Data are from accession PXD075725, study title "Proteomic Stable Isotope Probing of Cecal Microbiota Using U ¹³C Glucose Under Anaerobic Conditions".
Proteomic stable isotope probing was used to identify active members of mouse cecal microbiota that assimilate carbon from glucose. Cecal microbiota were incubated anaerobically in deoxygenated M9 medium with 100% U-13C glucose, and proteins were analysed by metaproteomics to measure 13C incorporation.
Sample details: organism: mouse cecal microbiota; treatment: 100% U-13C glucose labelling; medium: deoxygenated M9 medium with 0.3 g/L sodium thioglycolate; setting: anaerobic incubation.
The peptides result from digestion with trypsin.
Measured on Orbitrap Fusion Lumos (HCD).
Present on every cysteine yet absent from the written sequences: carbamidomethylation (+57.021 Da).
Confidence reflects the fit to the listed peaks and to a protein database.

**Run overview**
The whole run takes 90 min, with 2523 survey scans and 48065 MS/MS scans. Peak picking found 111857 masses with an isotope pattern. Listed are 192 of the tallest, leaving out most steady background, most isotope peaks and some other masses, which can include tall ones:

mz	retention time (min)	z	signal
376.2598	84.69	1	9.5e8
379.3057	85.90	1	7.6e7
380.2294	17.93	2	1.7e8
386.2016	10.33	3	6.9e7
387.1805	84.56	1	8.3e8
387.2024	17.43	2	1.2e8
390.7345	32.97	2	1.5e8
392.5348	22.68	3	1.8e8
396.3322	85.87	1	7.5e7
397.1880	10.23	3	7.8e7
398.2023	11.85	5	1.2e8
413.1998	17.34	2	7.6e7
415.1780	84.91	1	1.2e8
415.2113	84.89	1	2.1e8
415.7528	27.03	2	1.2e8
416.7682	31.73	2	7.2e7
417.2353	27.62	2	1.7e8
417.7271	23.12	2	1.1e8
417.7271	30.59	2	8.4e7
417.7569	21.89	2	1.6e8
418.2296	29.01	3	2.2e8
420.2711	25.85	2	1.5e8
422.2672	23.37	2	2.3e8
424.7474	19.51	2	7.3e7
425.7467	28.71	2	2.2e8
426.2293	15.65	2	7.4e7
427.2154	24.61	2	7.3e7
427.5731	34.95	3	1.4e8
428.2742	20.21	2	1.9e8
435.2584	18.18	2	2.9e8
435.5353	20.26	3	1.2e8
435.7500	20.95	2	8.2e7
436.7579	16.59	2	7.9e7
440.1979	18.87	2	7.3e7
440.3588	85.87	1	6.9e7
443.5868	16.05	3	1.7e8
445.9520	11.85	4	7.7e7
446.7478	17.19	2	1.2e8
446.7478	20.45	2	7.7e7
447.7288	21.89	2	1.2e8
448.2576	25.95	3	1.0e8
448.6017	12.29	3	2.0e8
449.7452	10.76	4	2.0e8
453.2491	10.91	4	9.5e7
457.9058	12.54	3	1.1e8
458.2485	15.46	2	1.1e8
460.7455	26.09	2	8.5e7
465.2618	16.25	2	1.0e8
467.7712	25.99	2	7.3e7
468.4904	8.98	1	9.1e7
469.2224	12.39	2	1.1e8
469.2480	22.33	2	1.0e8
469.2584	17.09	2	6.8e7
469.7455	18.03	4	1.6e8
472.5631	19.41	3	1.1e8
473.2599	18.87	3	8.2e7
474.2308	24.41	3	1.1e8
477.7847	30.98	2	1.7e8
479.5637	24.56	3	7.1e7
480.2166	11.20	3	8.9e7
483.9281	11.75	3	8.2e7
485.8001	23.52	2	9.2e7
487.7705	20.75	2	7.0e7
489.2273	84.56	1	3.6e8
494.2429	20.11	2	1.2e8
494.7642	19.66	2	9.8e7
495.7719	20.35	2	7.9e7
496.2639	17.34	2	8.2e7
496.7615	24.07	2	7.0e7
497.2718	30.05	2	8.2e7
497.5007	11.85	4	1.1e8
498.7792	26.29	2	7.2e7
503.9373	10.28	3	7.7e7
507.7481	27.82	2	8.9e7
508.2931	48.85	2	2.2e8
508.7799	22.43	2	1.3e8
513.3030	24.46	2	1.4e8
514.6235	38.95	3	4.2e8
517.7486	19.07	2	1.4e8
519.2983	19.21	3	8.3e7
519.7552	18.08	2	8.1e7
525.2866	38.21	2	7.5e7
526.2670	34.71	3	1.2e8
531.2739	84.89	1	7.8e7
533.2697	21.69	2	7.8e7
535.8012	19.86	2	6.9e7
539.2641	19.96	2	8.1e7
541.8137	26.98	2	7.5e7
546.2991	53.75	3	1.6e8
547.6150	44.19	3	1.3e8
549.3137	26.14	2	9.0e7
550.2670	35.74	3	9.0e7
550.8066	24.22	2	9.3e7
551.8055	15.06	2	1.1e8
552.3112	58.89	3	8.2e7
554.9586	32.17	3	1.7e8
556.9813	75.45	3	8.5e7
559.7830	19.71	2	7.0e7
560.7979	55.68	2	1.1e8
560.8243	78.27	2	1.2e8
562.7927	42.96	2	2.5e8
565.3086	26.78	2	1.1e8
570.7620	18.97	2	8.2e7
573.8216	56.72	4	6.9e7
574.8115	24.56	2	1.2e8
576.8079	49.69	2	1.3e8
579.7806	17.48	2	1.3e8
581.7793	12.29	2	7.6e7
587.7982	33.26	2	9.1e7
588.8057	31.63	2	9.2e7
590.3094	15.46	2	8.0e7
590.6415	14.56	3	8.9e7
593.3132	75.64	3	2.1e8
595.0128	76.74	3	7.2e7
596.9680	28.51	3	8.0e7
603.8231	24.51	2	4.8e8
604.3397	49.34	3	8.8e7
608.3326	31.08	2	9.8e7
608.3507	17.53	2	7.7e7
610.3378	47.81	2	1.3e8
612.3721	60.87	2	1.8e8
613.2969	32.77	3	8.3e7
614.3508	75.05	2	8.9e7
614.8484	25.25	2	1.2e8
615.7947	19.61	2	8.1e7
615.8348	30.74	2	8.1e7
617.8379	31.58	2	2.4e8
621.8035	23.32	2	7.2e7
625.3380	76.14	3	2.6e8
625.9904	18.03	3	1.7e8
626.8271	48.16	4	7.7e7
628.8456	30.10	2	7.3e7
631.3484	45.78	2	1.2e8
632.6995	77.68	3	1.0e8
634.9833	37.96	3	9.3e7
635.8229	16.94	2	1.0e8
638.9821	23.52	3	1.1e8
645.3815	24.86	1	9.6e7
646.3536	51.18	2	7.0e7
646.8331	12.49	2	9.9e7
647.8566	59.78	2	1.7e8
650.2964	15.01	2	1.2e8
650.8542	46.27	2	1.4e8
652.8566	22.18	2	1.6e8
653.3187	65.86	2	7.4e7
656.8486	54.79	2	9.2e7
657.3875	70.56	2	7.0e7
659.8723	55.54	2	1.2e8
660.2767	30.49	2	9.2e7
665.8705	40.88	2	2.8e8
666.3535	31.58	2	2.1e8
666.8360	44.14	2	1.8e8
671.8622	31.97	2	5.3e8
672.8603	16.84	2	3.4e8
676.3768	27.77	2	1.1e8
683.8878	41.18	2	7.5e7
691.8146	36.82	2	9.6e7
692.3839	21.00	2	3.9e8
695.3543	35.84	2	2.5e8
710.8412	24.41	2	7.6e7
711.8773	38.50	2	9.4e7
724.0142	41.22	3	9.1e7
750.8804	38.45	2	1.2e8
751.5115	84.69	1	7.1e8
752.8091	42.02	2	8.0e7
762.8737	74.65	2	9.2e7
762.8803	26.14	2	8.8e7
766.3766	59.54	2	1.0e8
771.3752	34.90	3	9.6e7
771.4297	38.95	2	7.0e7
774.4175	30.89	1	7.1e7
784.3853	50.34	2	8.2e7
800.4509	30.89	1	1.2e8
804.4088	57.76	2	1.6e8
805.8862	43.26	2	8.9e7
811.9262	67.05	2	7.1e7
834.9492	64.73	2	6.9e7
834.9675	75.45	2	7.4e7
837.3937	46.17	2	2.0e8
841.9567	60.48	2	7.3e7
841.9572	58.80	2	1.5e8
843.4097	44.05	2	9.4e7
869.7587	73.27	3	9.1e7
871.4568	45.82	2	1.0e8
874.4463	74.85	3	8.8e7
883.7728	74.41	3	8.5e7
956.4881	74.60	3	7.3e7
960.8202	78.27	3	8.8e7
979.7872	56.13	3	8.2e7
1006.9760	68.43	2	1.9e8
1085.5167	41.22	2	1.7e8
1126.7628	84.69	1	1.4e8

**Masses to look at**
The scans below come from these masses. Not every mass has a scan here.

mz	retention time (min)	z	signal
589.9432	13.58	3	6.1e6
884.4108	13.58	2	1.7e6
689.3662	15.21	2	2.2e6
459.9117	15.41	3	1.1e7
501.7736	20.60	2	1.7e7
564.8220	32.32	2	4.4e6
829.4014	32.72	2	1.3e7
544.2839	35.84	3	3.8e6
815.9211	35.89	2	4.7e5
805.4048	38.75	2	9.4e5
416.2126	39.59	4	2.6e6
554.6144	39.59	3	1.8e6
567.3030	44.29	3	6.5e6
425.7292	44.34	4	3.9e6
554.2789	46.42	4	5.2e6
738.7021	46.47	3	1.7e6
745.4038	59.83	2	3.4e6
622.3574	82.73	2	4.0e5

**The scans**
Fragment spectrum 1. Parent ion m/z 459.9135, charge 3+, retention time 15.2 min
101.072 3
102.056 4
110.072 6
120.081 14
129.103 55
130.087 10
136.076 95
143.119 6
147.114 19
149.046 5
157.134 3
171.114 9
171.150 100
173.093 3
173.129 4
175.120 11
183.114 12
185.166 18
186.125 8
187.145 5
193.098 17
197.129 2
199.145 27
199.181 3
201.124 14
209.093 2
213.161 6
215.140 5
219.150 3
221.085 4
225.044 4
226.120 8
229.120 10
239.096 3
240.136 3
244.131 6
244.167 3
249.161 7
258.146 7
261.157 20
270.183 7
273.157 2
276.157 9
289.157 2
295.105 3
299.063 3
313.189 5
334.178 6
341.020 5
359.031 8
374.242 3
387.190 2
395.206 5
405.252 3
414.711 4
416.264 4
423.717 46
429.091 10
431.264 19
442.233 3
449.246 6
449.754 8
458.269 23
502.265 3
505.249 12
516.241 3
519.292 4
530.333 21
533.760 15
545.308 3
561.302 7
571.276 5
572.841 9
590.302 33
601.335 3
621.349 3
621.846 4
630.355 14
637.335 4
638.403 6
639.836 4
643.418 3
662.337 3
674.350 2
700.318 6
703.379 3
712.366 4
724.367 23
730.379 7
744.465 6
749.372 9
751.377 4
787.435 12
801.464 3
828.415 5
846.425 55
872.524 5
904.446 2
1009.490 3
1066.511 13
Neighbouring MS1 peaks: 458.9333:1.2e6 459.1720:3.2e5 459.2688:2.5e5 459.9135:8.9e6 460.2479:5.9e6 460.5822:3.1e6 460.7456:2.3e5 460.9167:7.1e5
Peaks accounted for: 171.15 is a2, 136.08 is imm Y, 129.10 is y1-H2O, 846.43 is y7, 423.72 is y7^2, 590.30 is y10^2, 199.15 is b2, 147.11 is y1, 185.17 is internal VI-CO, 533.76 is y9^2, 1066.51 is y9, 505.25 is y8^2, 130.09 is y1-NH3, 276.16 is y2, 749.37 is y6, 171.11 is internal IG, 258.15 is y2-H2O, 270.18 is internal VIG, 213.16 is internal VI, 334.18 is internal IGY, 143.12 is internal IG-CO, 700.32 is internal PSKEEE, 571.28 is internal PSKEE, 828.42 is y7-H2O, 313.19 is internal PSK, 639.84 is y11^2, 102.06 is imm E, 414.71 is y7-H2O^2, 1009.49 is y8, 662.34 is y5, 442.23 is internal PSKE, 387.19 is y3-H2O
Suggested sequence: VVIGYPSKEEEK
Match confidence: 0.99

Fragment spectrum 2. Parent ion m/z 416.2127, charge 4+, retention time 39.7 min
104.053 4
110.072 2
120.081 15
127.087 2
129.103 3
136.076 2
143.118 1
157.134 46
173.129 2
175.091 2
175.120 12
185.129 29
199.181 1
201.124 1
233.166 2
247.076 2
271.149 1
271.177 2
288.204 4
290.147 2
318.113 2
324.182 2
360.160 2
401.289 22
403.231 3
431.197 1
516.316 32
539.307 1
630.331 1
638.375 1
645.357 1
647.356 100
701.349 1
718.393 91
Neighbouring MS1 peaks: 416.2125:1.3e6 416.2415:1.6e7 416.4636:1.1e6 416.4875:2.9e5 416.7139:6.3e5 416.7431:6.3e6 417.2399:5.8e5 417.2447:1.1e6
Peaks accounted for: 516.32 is y4, 120.08 is imm F, 175.12 is y1, 403.23 is y3, 233.17 is a2, 110.07 is imm H, 290.15 is y2, 701.35 is y11^2, 645.36 is y5
Suggested sequence: FLNDHFDKELIDR
Match confidence: 0.99

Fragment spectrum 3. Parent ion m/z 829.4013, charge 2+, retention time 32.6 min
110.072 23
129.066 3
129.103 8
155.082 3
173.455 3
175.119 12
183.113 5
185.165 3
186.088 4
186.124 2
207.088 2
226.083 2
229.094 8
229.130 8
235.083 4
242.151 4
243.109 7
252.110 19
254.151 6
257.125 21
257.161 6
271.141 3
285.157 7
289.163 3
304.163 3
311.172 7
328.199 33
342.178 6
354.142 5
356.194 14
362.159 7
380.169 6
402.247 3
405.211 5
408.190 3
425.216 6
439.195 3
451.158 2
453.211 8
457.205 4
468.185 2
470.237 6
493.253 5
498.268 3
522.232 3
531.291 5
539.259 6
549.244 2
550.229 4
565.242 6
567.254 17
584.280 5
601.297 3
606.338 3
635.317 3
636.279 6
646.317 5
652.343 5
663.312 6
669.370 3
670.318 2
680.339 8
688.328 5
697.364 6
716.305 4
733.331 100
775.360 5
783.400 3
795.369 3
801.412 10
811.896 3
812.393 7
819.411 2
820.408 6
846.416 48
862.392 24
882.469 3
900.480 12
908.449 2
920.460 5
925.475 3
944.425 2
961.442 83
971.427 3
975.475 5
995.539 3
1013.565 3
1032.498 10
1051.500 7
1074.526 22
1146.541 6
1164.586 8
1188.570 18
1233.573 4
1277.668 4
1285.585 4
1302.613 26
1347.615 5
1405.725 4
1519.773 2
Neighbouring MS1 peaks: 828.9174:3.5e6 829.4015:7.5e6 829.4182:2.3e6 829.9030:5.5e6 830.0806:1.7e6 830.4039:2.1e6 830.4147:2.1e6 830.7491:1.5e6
Peaks accounted for: 733.33 is y6, 961.44 is y8, 846.42 is y7, 328.20 is a5, 1302.61 is y11, 1074.53 is y9, 257.13 is b4, 1188.57 is y10, 567.25 is b7-NH3, 356.19 is b5, 175.12 is y1, 453.21 is b6-NH3, 680.34 is b8-NH3, 229.13 is a4, 229.09 is internal NN, 812.39 is b9, 285.16 is internal GAGV, 697.36 is b8, 342.18 is internal NNI, 636.28 is y5, 470.24 is b6, 565.24 is y4, 405.21 is y3, 584.28 is b7, 716.31 is y6-NH3, 1285.59 is y11-NH3, 457.21 is internal NNID, 186.09 is internal GAG, 129.07 is b2, 795.37 is b9-NH3, 271.14 is internal GVN, 925.48 is b10, 669.37 is a8, 908.45 is b10-NH3, 944.43 is y8-NH3
Suggested sequence: AGAGVNNIDLPACSE[Methyl]R
Match confidence: 0.75

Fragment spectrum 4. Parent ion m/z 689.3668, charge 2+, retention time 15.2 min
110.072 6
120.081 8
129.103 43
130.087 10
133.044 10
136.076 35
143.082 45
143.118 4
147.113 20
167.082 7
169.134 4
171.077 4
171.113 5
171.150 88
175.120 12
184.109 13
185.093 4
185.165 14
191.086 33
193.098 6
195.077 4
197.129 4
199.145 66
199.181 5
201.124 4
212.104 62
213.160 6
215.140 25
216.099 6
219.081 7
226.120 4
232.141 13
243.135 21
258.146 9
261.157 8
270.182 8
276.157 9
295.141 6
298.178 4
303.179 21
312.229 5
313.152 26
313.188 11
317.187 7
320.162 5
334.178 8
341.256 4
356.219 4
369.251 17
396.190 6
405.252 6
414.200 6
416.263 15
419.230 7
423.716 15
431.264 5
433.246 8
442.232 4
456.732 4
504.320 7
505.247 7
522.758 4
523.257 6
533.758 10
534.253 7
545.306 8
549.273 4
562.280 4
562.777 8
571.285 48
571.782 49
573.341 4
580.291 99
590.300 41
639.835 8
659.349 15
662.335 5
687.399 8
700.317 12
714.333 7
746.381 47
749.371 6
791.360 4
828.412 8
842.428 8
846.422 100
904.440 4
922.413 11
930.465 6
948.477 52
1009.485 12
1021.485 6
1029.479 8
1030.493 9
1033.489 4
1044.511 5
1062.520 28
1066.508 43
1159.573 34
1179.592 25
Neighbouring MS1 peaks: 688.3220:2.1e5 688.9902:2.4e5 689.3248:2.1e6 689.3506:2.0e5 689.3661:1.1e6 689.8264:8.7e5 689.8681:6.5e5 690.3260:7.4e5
The same neutral mass as scan 1, at another charge and at about the same time. Shared peaks include scan 1's y7, y7^2, y8, y8^2, y9, y9^2, y10^2 and y11^2.
Peaks accounted for: 846.42 is y7, 171.15 is a2, 199.15 is b2, 129.10 is y1-H2O, 1066.51 is y9, 590.30 is y10^2, 136.08 is imm Y, 1179.59 is y10, 147.11 is y1, 369.25 is b4, 423.72 is y7^2, 1009.49 is y8, 700.32 is internal PSKEEE, 313.19 is internal PSK, 130.09 is y1-NH3, 533.76 is y9^2, 258.15 is y2-H2O, 276.16 is y2, 828.41 is y7-H2O, 639.84 is y11^2, 433.25 is internal VIGY, 334.18 is internal IGY, 270.18 is internal VIG, 505.25 is y8^2, 749.37 is y6, 312.23 is b3, 662.34 is y5, 341.26 is a4, 442.23 is internal PSKE
Suggested sequence: VVIGYPSKEEEK
Match confidence: 0.99

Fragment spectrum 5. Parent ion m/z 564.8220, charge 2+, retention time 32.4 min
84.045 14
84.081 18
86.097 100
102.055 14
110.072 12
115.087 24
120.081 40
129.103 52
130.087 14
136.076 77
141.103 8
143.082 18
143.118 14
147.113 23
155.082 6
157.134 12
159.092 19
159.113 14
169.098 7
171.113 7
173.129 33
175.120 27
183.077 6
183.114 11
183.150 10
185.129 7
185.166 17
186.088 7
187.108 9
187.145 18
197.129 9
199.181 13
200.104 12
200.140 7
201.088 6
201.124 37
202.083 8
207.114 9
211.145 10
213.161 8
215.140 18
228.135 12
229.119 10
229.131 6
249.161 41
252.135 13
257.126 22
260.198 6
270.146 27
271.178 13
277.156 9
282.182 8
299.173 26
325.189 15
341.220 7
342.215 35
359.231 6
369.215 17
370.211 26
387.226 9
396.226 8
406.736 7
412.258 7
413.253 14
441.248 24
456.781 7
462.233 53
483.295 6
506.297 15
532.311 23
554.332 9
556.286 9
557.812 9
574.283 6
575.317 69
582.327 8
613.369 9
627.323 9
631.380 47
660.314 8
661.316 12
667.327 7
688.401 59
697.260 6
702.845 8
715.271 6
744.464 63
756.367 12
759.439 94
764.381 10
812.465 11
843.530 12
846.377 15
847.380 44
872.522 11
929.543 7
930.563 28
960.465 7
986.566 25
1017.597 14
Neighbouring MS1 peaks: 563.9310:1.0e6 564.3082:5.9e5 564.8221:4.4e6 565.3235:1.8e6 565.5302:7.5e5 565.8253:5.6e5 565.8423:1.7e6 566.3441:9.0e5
Peaks accounted for: 86.10 is imm L/I, 759.44 is y7, 575.32 is y5, 688.40 is y6, 462.23 is y4, 342.22 is a5, 175.12 is y1, 299.17 is internal AGGL, 370.21 is b5, 986.57 is y10, 115.09 is a2, 441.25 is b6, 257.13 is b4, 143.08 is b2, 102.06 is imm E, 413.25 is a6, 84.05 is imm E-H2O, 200.10 is b3, 228.14 is internal GGL, 872.52 is y8, 554.33 is b7, 929.54 is y9, 186.09 is internal AGG, 229.13 is a4
Suggested sequence: AAGGLAIIGTER
Match confidence: 0.99

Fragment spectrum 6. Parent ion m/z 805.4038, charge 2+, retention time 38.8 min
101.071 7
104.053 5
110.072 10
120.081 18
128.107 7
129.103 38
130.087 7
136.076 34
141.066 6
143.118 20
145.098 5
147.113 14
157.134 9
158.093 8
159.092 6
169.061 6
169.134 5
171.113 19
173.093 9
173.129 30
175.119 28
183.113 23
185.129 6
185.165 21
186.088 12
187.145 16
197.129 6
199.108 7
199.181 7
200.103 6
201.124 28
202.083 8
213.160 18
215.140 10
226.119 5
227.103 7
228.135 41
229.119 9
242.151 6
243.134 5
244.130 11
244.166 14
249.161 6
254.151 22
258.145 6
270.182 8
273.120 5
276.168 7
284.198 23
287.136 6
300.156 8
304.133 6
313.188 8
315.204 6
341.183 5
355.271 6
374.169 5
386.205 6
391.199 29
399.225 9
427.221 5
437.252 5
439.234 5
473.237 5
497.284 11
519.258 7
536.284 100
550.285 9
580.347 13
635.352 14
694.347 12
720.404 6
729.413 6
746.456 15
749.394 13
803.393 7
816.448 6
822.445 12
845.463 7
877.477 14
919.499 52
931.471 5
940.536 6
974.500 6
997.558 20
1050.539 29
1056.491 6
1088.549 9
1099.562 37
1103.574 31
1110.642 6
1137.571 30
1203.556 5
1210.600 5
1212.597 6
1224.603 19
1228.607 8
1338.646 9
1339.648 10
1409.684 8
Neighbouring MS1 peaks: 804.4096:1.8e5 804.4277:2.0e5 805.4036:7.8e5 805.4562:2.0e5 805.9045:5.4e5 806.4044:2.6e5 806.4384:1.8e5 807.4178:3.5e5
Peaks accounted for: 536.28 is y4, 919.50 is y8, 136.08 is imm Y, 173.13 is a2, 1137.57 is y10, 1050.54 is y9, 201.12 is b2, 175.12 is y1, 183.11 is b2-H2O, 254.15 is b3-H2O, 1224.60 is y11, 244.17 is a3, 635.35 is y5, 749.39 is y6, 1339.65 is y12 13C, 1338.65 is y12, 158.09 is y1-NH3, 1409.68 is y13, 519.26 is y4-NH3, 276.17 is y2, 287.14 is internal TAN, 386.21 is b4, 273.12 is internal ANS, 473.24 is b5, 439.23 is y3, 104.05 is imm M, 374.17 is internal TANS
Suggested sequence: VTANSSMLGNVPYTR
Match confidence: 0.98

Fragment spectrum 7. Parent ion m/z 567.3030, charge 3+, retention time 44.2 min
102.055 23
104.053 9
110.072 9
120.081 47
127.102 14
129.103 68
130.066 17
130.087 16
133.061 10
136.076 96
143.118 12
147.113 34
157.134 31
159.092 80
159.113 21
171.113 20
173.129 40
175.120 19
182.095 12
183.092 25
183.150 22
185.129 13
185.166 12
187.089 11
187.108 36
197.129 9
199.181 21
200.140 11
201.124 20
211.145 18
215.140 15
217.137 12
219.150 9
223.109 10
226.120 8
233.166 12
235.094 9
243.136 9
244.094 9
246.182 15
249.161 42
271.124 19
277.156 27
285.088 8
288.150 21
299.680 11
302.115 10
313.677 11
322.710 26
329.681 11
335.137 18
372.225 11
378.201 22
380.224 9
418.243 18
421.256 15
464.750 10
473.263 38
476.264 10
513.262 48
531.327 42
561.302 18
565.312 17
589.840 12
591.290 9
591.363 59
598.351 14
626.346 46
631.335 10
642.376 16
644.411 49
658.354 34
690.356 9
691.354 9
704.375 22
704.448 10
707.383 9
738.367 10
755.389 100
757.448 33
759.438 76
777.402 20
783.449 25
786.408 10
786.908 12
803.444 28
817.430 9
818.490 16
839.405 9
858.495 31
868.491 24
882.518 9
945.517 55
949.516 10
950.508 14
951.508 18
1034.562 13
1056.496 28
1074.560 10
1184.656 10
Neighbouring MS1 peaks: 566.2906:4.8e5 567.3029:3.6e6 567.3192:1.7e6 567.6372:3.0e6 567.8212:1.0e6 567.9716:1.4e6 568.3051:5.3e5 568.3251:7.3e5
Peaks accounted for: 755.39 is b6, 159.09 is imm W, 759.44 is y6, 129.10 is y1-H2O, 945.52 is y7, 644.41 is y5, 513.26 is b4, 626.35 is b5, 531.33 is y4, 473.26 is y7^2, 147.11 is y1, 658.35 is y10^2, 1056.50 is b8, 322.71 is y5^2, 102.06 is imm E, 378.20 is b6^2, 288.15 is b2, 777.40 is b12^2, 271.12 is b2-NH3, 418.24 is y3, 561.30 is precursor-H2O^3, 130.09 is y1-NH3, 598.35 is a5, 313.68 is b5^2, 738.37 is b6-NH3, 1074.56 is y8, 464.75 is y7-NH3^2, 380.22 is y6^2, 104.05 is imm M
Suggested sequence: MRPQLEWDLIRDK
Match confidence: 0.99
Probable second peptide in the scan: VSENIGIFVR, charge 2, m/z 567.32; its peaks: 175.12 is y1, 187.11 is b2, 421.26 is y3, 591.36 is y5, 704.45 is y6, 818.49 is y7, 1034.56 is y9

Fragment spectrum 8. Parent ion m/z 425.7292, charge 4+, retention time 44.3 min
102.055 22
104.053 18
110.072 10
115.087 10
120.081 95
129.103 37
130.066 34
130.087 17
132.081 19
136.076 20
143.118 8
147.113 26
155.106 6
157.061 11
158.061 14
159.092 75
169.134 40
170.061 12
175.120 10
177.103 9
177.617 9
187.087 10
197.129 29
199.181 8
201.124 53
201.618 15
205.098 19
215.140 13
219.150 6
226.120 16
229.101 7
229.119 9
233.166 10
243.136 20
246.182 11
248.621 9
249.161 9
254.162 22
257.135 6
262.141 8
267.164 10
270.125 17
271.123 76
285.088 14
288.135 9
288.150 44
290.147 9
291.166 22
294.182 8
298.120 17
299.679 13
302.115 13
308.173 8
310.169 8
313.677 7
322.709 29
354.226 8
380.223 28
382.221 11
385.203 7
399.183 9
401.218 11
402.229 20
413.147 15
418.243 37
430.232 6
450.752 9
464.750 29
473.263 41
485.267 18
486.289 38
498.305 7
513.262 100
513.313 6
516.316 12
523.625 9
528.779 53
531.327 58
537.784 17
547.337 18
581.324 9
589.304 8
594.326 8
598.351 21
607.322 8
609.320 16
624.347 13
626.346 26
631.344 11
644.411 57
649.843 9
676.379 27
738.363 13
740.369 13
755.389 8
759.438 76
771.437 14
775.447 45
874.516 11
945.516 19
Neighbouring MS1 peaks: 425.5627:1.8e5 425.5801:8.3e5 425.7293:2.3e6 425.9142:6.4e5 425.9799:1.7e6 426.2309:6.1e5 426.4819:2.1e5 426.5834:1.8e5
Same neutral mass as scan 7, at another charge and at about the same time. The peaks in common include scan 7's y3, y4, y5, y5^2, y6, y6^2, y7 and y7^2.
Peaks accounted for: 513.26 is b4, 759.44 is y6, 271.12 is b2-NH3, 159.09 is imm W, 531.33 is y4, 644.41 is y5, 201.12 is internal DL-CO, 528.78 is y8-H2O^2, 288.15 is b2, 473.26 is y7^2, 418.24 is y3, 129.10 is y1-H2O, 464.75 is y7-NH3^2, 322.71 is y5^2, 380.22 is y6^2, 147.11 is y1, 626.35 is b5, 102.06 is imm E, 254.16 is internal RP, 598.35 is a5, 243.14 is internal LE, 945.52 is y7, 485.27 is a4, 104.05 is imm M, 130.09 is y1-NH3, 537.78 is y8^2, 226.12 is internal PQ, 609.32 is b5-NH3, 215.14 is internal LE-CO, 302.12 is internal WD, 738.36 is b6-NH3, 401.22 is y3-NH3, 382.22 is internal RPQ, 229.12 is internal DL, 649.84 is y10-NH3^2, 523.63 is y12^3, 248.62 is b4-NH3^2, 594.33 is y9^2, 262.14 is y2, 755.39 is b6, 498.31 is internal DLIR, 313.68 is b5^2, 385.20 is b3, 257.14 is b4^2, 513.31 is y4-H2O
Suggested sequence: MRPQLEWDLIRDK
Match confidence: 0.99

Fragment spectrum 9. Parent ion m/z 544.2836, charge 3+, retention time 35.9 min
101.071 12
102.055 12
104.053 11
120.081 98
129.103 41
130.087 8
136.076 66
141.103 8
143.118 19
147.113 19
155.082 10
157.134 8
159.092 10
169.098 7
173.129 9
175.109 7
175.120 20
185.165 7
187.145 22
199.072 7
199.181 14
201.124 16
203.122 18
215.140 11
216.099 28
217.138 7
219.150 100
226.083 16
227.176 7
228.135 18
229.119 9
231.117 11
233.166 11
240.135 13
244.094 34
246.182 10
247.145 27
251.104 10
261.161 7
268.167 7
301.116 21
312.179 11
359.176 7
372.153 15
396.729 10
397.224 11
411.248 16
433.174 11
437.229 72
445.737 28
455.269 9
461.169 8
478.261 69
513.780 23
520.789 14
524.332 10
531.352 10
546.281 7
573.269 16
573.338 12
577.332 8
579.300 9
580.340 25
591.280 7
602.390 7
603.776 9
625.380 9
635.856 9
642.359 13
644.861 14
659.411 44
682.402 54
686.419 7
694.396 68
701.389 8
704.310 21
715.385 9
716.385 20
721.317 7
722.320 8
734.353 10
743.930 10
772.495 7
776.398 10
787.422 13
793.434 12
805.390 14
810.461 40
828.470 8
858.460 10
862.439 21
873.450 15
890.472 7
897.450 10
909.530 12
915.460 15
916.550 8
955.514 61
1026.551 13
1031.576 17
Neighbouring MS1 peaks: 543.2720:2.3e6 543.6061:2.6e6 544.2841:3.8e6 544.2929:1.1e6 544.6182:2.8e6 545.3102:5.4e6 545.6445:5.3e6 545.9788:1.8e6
Peaks accounted for: 136.08 is imm Y, 682.40 is y6, 810.46 is y7, 704.31 is b6-H2O, 175.12 is y1, 411.25 is y3, 573.27 is b5-H2O, 520.79 is y9^2, 101.07 is a1, 793.43 is y7-NH3, 909.53 is y8, 312.18 is y2, 397.22 is y7-NH3^2, 104.05 is imm M, 524.33 is y4, 396.73 is y7-H2O^2, 455.27 is y8^2, 625.38 is y5, 722.32 is b6, 577.33 is y10^2, 461.17 is b4-NH3, 591.28 is b5, 359.18 is internal MVQ
Suggested sequence: QADYIMVQGTIVHR
Match confidence: 0.99
Probable second peptide in the scan: NEGAVMAPAAGLHFSR, charge 3, m/z 543.27; its peaks: 244.09 is b2, 301.12 is b3, 372.15 is b4, 546.28 is y4, 716.39 is y6, 787.42 is y7, 858.46 is y8, 955.51 is y9, 1026.55 is y10

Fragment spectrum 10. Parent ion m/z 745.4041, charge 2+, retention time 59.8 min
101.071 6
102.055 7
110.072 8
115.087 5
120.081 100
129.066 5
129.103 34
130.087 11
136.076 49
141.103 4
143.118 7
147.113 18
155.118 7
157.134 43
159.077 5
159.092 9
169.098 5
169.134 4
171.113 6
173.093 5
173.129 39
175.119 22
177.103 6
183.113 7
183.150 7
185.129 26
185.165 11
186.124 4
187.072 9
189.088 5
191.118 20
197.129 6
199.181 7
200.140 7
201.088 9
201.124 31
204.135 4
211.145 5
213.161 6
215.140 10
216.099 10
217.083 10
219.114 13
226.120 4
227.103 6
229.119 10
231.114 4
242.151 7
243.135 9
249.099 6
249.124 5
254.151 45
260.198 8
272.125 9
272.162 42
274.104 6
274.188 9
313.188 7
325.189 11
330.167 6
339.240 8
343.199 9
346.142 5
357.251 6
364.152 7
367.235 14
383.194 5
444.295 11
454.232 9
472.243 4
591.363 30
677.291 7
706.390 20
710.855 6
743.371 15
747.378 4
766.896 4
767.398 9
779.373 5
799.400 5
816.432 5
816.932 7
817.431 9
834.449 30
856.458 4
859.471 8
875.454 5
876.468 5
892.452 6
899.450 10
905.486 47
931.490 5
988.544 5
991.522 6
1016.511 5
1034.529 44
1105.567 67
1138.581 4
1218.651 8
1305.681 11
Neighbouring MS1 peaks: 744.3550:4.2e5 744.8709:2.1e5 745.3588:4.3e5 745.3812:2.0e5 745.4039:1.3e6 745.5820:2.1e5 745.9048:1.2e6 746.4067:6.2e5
Peaks accounted for: 120.08 is imm F, 1105.57 is y10, 905.49 is y8, 254.15 is b3-H2O, 1034.53 is y9, 157.13 is a2, 272.16 is b3, 173.13 is internal LS-CO, 201.12 is internal LS, 834.45 is y7, 591.36 is y5, 185.13 is b2, 175.12 is y1, 706.39 is y6, 367.24 is b4-H2O, 185.17 is internal IV-CO, 444.30 is y4, 1305.68 is y12, 899.45 is b9, 201.09 is internal AE, 767.40 is b8-NH3, 272.13 is internal AEA, 274.19 is y2, 1218.65 is y11, 183.11 is internal LS-H2O, 102.06 is imm E, 143.12 is internal GI-CO, 101.07 is imm Q, 213.16 is internal IV, 171.11 is internal GI, 173.09 is internal AE-CO, 1016.51 is y9-H2O, 816.43 is y7-H2O
Suggested sequence: ALSIAEAQDFGIVR
Match confidence: 0.99

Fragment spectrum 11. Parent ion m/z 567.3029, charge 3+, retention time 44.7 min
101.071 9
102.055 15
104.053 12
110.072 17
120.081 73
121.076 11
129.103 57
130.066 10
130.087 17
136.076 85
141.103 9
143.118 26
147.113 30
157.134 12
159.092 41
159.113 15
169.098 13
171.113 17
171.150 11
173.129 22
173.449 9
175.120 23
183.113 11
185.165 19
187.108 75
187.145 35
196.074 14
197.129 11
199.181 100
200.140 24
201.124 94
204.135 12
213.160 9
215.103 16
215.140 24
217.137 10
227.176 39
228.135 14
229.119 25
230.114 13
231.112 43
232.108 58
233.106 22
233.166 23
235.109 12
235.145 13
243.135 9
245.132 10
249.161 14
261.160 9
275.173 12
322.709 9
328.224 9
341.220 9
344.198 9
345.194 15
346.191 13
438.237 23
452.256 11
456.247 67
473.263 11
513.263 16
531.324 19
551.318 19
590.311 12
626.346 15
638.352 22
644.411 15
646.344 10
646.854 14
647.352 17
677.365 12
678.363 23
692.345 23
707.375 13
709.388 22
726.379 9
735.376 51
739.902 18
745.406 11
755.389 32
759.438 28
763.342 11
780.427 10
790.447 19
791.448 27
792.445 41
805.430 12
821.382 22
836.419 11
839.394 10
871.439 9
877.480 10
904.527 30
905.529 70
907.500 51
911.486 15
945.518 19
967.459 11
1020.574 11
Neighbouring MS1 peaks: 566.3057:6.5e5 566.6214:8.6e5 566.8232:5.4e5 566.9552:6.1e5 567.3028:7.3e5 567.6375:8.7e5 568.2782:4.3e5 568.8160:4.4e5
Same precursor as scan 7 and at about the same time. Shared peaks include that scan's b6, y1, y4, y5, y5^2, y6, y7 and y7^2.
Peaks accounted for: 129.10 is y1-H2O, 159.09 is imm W, 755.39 is b6, 147.11 is y1, 759.44 is y6, 531.32 is y4, 945.52 is y7, 130.09 is y1-NH3, 513.26 is b4, 644.41 is y5, 102.06 is imm E, 626.35 is b5, 104.05 is imm M, 473.26 is y7^2, 322.71 is y5^2, 101.07 is imm Q
Suggested sequence: MRPQLEWDLIRDK
Match confidence: 0.90

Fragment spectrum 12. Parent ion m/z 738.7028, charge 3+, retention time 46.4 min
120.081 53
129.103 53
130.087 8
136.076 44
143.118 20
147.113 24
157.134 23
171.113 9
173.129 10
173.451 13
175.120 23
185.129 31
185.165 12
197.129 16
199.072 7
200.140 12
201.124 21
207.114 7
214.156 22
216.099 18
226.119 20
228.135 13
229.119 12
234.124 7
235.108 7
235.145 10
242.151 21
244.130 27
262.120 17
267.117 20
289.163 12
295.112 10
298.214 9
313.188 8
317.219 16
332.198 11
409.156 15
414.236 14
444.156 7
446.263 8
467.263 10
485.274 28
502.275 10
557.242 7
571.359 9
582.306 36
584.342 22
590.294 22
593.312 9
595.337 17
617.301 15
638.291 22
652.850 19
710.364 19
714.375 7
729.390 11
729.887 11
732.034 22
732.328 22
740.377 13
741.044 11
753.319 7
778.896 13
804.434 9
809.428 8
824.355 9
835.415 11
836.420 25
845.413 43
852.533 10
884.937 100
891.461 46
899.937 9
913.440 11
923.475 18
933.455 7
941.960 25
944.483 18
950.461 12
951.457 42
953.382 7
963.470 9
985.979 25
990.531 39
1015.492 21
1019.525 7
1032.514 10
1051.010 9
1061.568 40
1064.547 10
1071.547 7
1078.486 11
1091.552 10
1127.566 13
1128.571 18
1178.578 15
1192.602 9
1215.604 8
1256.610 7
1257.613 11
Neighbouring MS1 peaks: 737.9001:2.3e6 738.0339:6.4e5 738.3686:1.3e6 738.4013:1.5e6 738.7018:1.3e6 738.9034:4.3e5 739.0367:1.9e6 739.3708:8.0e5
Peaks accounted for: 884.94 is y16^2, 120.08 is imm F, 185.13 is b2, 941.96 is y17^2, 157.13 is a2, 175.12 is y1, 590.29 is y5-NH3, 1015.49 is y18^2, 778.90 is y14^2, 332.20 is b3, 1051.01 is y19^2, 593.31 is y11^2, 714.38 is y13^2
Suggested sequence: IAFNPDEEIGQGAHKFDVAR
Match confidence: 0.99
Probable second peptide in the scan: GIDKAVSCVVEGIK, charge 2, m/z 737.90; its peaks: 147.11 is y1, 171.11 is b2, 317.22 is y3, 414.24 is b4, 446.26 is y4, 485.27 is b5, 584.34 is b6, 804.43 is y7, 891.46 is y8, 990.53 is y9, 1061.57 is y10, 1215.60 is b12

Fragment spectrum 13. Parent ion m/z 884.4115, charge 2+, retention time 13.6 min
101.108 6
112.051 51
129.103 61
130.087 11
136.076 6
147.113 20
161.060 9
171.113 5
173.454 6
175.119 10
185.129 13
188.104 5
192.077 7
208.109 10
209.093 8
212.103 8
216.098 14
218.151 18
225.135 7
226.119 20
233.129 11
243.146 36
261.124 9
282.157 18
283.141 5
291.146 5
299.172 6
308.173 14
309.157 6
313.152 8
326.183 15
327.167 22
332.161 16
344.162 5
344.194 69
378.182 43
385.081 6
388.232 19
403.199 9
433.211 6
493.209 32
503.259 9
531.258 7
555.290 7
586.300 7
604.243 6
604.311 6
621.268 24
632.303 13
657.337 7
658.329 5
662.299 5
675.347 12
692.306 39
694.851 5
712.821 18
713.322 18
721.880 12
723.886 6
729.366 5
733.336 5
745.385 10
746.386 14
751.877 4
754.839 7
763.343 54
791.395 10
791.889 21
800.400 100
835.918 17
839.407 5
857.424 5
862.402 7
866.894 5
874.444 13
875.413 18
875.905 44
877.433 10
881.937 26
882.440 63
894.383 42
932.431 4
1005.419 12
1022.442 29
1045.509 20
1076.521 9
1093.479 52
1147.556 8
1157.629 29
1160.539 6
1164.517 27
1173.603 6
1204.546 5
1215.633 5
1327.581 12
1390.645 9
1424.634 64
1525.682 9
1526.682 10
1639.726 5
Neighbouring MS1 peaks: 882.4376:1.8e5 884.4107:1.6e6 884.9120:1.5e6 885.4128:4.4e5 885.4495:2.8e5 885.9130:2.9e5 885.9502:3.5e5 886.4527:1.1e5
Peaks accounted for: 344.19 is b3, 1424.63 is y13, 129.10 is y1-H2O, 763.34 is y7, 1093.48 is y10, 875.91 is precursor-NH3^2, 378.18 is y3, 894.38 is y8, 692.31 is y6, 243.15 is b2, 493.21 is y4, 1022.44 is y9, 1164.52 is y11, 621.27 is y5, 327.17 is b3-NH3, 147.11 is y1, 226.12 is b2-NH3, 875.41 is precursor-H2O^2, 218.15 is y2, 713.32 is y13^2 13C, 712.82 is y13^2, 332.16 is internal PYA, 326.18 is b3-H2O, 746.39 is b7, 216.10 is internal NT, 874.44 is b8, 1005.42 is y9-NH3, 675.35 is b6, 1327.58 is y12, 130.09 is y1-NH3, 233.13 is internal PY-CO, 1526.68 is y14 13C, 1076.52 is b10, 261.12 is internal PY, 1525.68 is y14, 403.20 is internal PYAA, 1390.65 is b13, 1147.56 is b11, 313.15 is internal NTP, 586.30 is b5-H2O, 531.26 is internal PYAAQ, 657.34 is b6-H2O, 754.84 is y14-NH3^2, 225.14 is b2-H2O, 136.08 is imm Y, 101.11 is a1, 604.24 is y5-NH3, 604.31 is b5, 433.21 is internal TPYA, 1639.73 is y15, 857.42 is b8-NH3, 188.10 is internal NT-CO, 662.30 is internal PYAAQM
Suggested sequence: KNTPYAAQMAAQDCAK
Match confidence: 0.99

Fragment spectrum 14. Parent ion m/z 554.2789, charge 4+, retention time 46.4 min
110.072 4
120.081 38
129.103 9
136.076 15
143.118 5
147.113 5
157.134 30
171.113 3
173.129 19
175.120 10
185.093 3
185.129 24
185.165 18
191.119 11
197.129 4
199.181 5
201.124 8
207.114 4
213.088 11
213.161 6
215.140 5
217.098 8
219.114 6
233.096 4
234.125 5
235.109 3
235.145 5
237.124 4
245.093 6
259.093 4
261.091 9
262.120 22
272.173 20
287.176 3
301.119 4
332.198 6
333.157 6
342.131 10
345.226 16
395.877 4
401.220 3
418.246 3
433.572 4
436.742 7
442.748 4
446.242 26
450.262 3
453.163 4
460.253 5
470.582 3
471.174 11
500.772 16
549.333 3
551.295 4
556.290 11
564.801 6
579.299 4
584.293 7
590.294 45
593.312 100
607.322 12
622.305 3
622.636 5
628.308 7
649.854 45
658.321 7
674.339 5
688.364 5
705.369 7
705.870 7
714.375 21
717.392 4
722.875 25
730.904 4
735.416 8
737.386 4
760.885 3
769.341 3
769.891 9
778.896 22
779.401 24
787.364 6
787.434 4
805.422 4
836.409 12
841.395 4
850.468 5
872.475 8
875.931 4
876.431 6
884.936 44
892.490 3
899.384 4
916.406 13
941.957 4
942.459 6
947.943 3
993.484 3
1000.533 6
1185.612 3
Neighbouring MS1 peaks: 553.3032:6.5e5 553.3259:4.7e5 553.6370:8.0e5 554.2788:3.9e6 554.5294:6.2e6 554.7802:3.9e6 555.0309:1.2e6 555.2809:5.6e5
The same neutral mass as scan 12, in a different charge state and at about the same time. Shared peaks include that scan's b2, b3, y1, y11^2, y13^2, y14^2, y16^2 and y17^2.
Peaks accounted for: 593.31 is y11^2, 649.85 is y12^2, 590.29 is y16^3, 884.94 is y16^2, 120.08 is imm F, 157.13 is a2, 446.24 is b4, 779.40 is y14^2 13C, 185.13 is b2, 262.12 is internal FN, 778.90 is y14^2, 714.38 is y13^2, 500.77 is y9^2, 345.23 is y3, 916.41 is b8, 836.41 is y15^2, 607.32 is y5, 556.29 is y10-NH3^2, 213.09 is internal PD, 471.17 is internal PDEE, 191.12 is internal AF-CO, 342.13 is internal PDE, 175.12 is y1, 769.89 is y14-H2O^2, 735.42 is y6, 872.48 is y7, 628.31 is y17^3, 705.87 is y13-H2O^2 13C, 705.37 is y13-H2O^2, 658.32 is b6, 436.74 is y7^2, 219.11 is internal AF, 564.80 is y10^2, 1000.53 is y9, 333.16 is internal AFN, 332.20 is b3, 876.43 is y16-NH3^2, 787.36 is b7, 942.46 is y17^2 13C, 143.12 is internal IG-CO, 460.25 is y4, 234.13 is internal FN-CO, 941.96 is y17^2, 875.93 is y16-H2O^2, 433.57 is y12^3, 395.88 is y11^3, 110.07 is imm H, 259.09 is internal EE, 899.38 is b8-NH3, 185.09 is internal PD-CO, 171.11 is internal IG, 418.25 is a4, 1185.61 is y11
Suggested sequence: IAFNPDEEIGQGAHKFDVAR
Match confidence: 0.99

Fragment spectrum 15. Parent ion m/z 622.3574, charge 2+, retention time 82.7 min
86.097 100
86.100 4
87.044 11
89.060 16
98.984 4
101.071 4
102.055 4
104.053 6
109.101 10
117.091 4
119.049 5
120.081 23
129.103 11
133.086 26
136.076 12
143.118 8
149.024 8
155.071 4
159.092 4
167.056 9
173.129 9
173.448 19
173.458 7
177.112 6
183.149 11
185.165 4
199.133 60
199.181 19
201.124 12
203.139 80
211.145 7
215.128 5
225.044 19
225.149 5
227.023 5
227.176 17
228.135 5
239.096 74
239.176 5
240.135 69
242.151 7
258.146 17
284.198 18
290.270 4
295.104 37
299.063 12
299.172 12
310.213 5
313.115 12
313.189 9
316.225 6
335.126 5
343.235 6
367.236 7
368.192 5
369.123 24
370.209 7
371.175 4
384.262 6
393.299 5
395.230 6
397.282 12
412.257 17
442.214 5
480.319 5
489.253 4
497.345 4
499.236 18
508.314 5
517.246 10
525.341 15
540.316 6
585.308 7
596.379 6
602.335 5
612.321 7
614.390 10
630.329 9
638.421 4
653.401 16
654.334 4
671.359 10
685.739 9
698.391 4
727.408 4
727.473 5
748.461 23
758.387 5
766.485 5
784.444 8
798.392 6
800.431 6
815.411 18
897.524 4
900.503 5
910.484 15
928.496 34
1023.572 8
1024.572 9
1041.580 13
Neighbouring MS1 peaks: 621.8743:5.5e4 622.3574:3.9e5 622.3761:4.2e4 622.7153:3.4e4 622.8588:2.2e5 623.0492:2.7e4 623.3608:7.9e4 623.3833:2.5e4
Peaks accounted for: 86.10 is imm L/I, 203.14 is y2, 240.14 is b3-H2O, 928.50 is b10, 284.20 is internal GLL, 499.24 is b6-H2O, 815.41 is b9, 412.26 is internal IQGL, 258.15 is b3, 910.48 is b10-H2O, 1041.58 is b11, 299.17 is internal IQG, 397.28 is internal GLLL, 614.39 is y6, 517.25 is b6, 1024.57 is b11-H2O 13C, 313.19 is internal AIQ, 630.33 is b7, 1023.57 is b11-H2O, 370.21 is internal GAIQ, 242.15 is internal GAI, 612.32 is b7-H2O, 316.23 is y3, 104.05 is imm M, 758.39 is b8, 900.50 is a10, 727.47 is y7, 602.34 is a7, 371.18 is b4-H2O, 101.07 is imm Q, 489.25 is a6
Suggested sequence: GSLMGAIQGLLLA
Match confidence: 0.99

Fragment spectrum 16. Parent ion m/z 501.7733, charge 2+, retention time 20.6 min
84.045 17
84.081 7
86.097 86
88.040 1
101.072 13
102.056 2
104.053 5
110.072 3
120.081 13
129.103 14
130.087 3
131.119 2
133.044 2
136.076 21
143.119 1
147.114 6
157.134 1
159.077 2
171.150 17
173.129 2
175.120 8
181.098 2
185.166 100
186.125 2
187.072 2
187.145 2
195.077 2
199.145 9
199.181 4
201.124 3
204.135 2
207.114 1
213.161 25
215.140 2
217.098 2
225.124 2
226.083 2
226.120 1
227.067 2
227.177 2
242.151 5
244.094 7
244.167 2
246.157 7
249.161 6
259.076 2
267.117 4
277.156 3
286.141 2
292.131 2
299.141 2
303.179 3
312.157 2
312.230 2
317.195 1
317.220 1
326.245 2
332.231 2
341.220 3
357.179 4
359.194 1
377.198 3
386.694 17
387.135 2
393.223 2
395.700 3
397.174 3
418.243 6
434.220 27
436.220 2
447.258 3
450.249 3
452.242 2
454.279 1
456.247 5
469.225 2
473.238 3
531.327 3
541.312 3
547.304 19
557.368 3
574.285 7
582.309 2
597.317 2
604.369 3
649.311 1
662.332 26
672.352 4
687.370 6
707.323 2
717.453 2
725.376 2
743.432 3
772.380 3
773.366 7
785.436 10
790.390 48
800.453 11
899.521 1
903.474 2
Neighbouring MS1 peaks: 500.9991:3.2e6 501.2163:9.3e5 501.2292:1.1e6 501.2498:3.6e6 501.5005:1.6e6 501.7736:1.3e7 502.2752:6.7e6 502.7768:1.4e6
Peaks accounted for: 185.17 is a2, 86.10 is imm L/I, 790.39 is y7, 434.22 is y4, 662.33 is y6, 213.16 is b2, 547.30 is y5, 84.05 is imm Q-NH3, 386.69 is y7-H2O^2, 101.07 is imm Q, 175.12 is y1, 773.37 is y7-NH3, 244.09 is internal QD, 246.16 is y2, 104.05 is imm M, 242.15 is internal IQ, 456.25 is b4, 357.18 is internal IQD, 772.38 is y7-H2O, 395.70 is y7^2, 377.20 is y3, 341.22 is b3, 903.47 is y8, 286.14 is internal DIG, 452.24 is y8^2, 88.04 is imm D
Suggested sequence: VIQDIGMAR
Match confidence: 0.99

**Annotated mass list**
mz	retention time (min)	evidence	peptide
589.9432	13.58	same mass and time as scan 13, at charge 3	KNTPYAAQMAAQDCAK
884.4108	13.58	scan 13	KNTPYAAQMAAQDCAK
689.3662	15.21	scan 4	VVIGYPSKEEEK
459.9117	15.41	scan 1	VVIGYPSKEEEK
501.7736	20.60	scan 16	VIQDIGMAR
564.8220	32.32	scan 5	AAGGLAIIGTER
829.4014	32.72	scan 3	AGAGVNNIDLPACSE[Methyl]R (uncertain)
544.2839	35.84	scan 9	QADYIMVQGTIVHR
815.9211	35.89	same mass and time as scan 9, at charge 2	QADYIMVQGTIVHR
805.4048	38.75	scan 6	VTANSSMLGNVPYTR
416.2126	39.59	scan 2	FLNDHFDKELIDR
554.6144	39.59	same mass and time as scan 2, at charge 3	FLNDHFDKELIDR
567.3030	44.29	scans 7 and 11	MRPQLEWDLIRDK
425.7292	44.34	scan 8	MRPQLEWDLIRDK
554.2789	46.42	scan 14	IAFNPDEEIGQGAHKFDVAR
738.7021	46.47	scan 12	IAFNPDEEIGQGAHKFDVAR
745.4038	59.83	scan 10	ALSIAEAQDFGIVR
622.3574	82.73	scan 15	GSLMGAIQGLLLA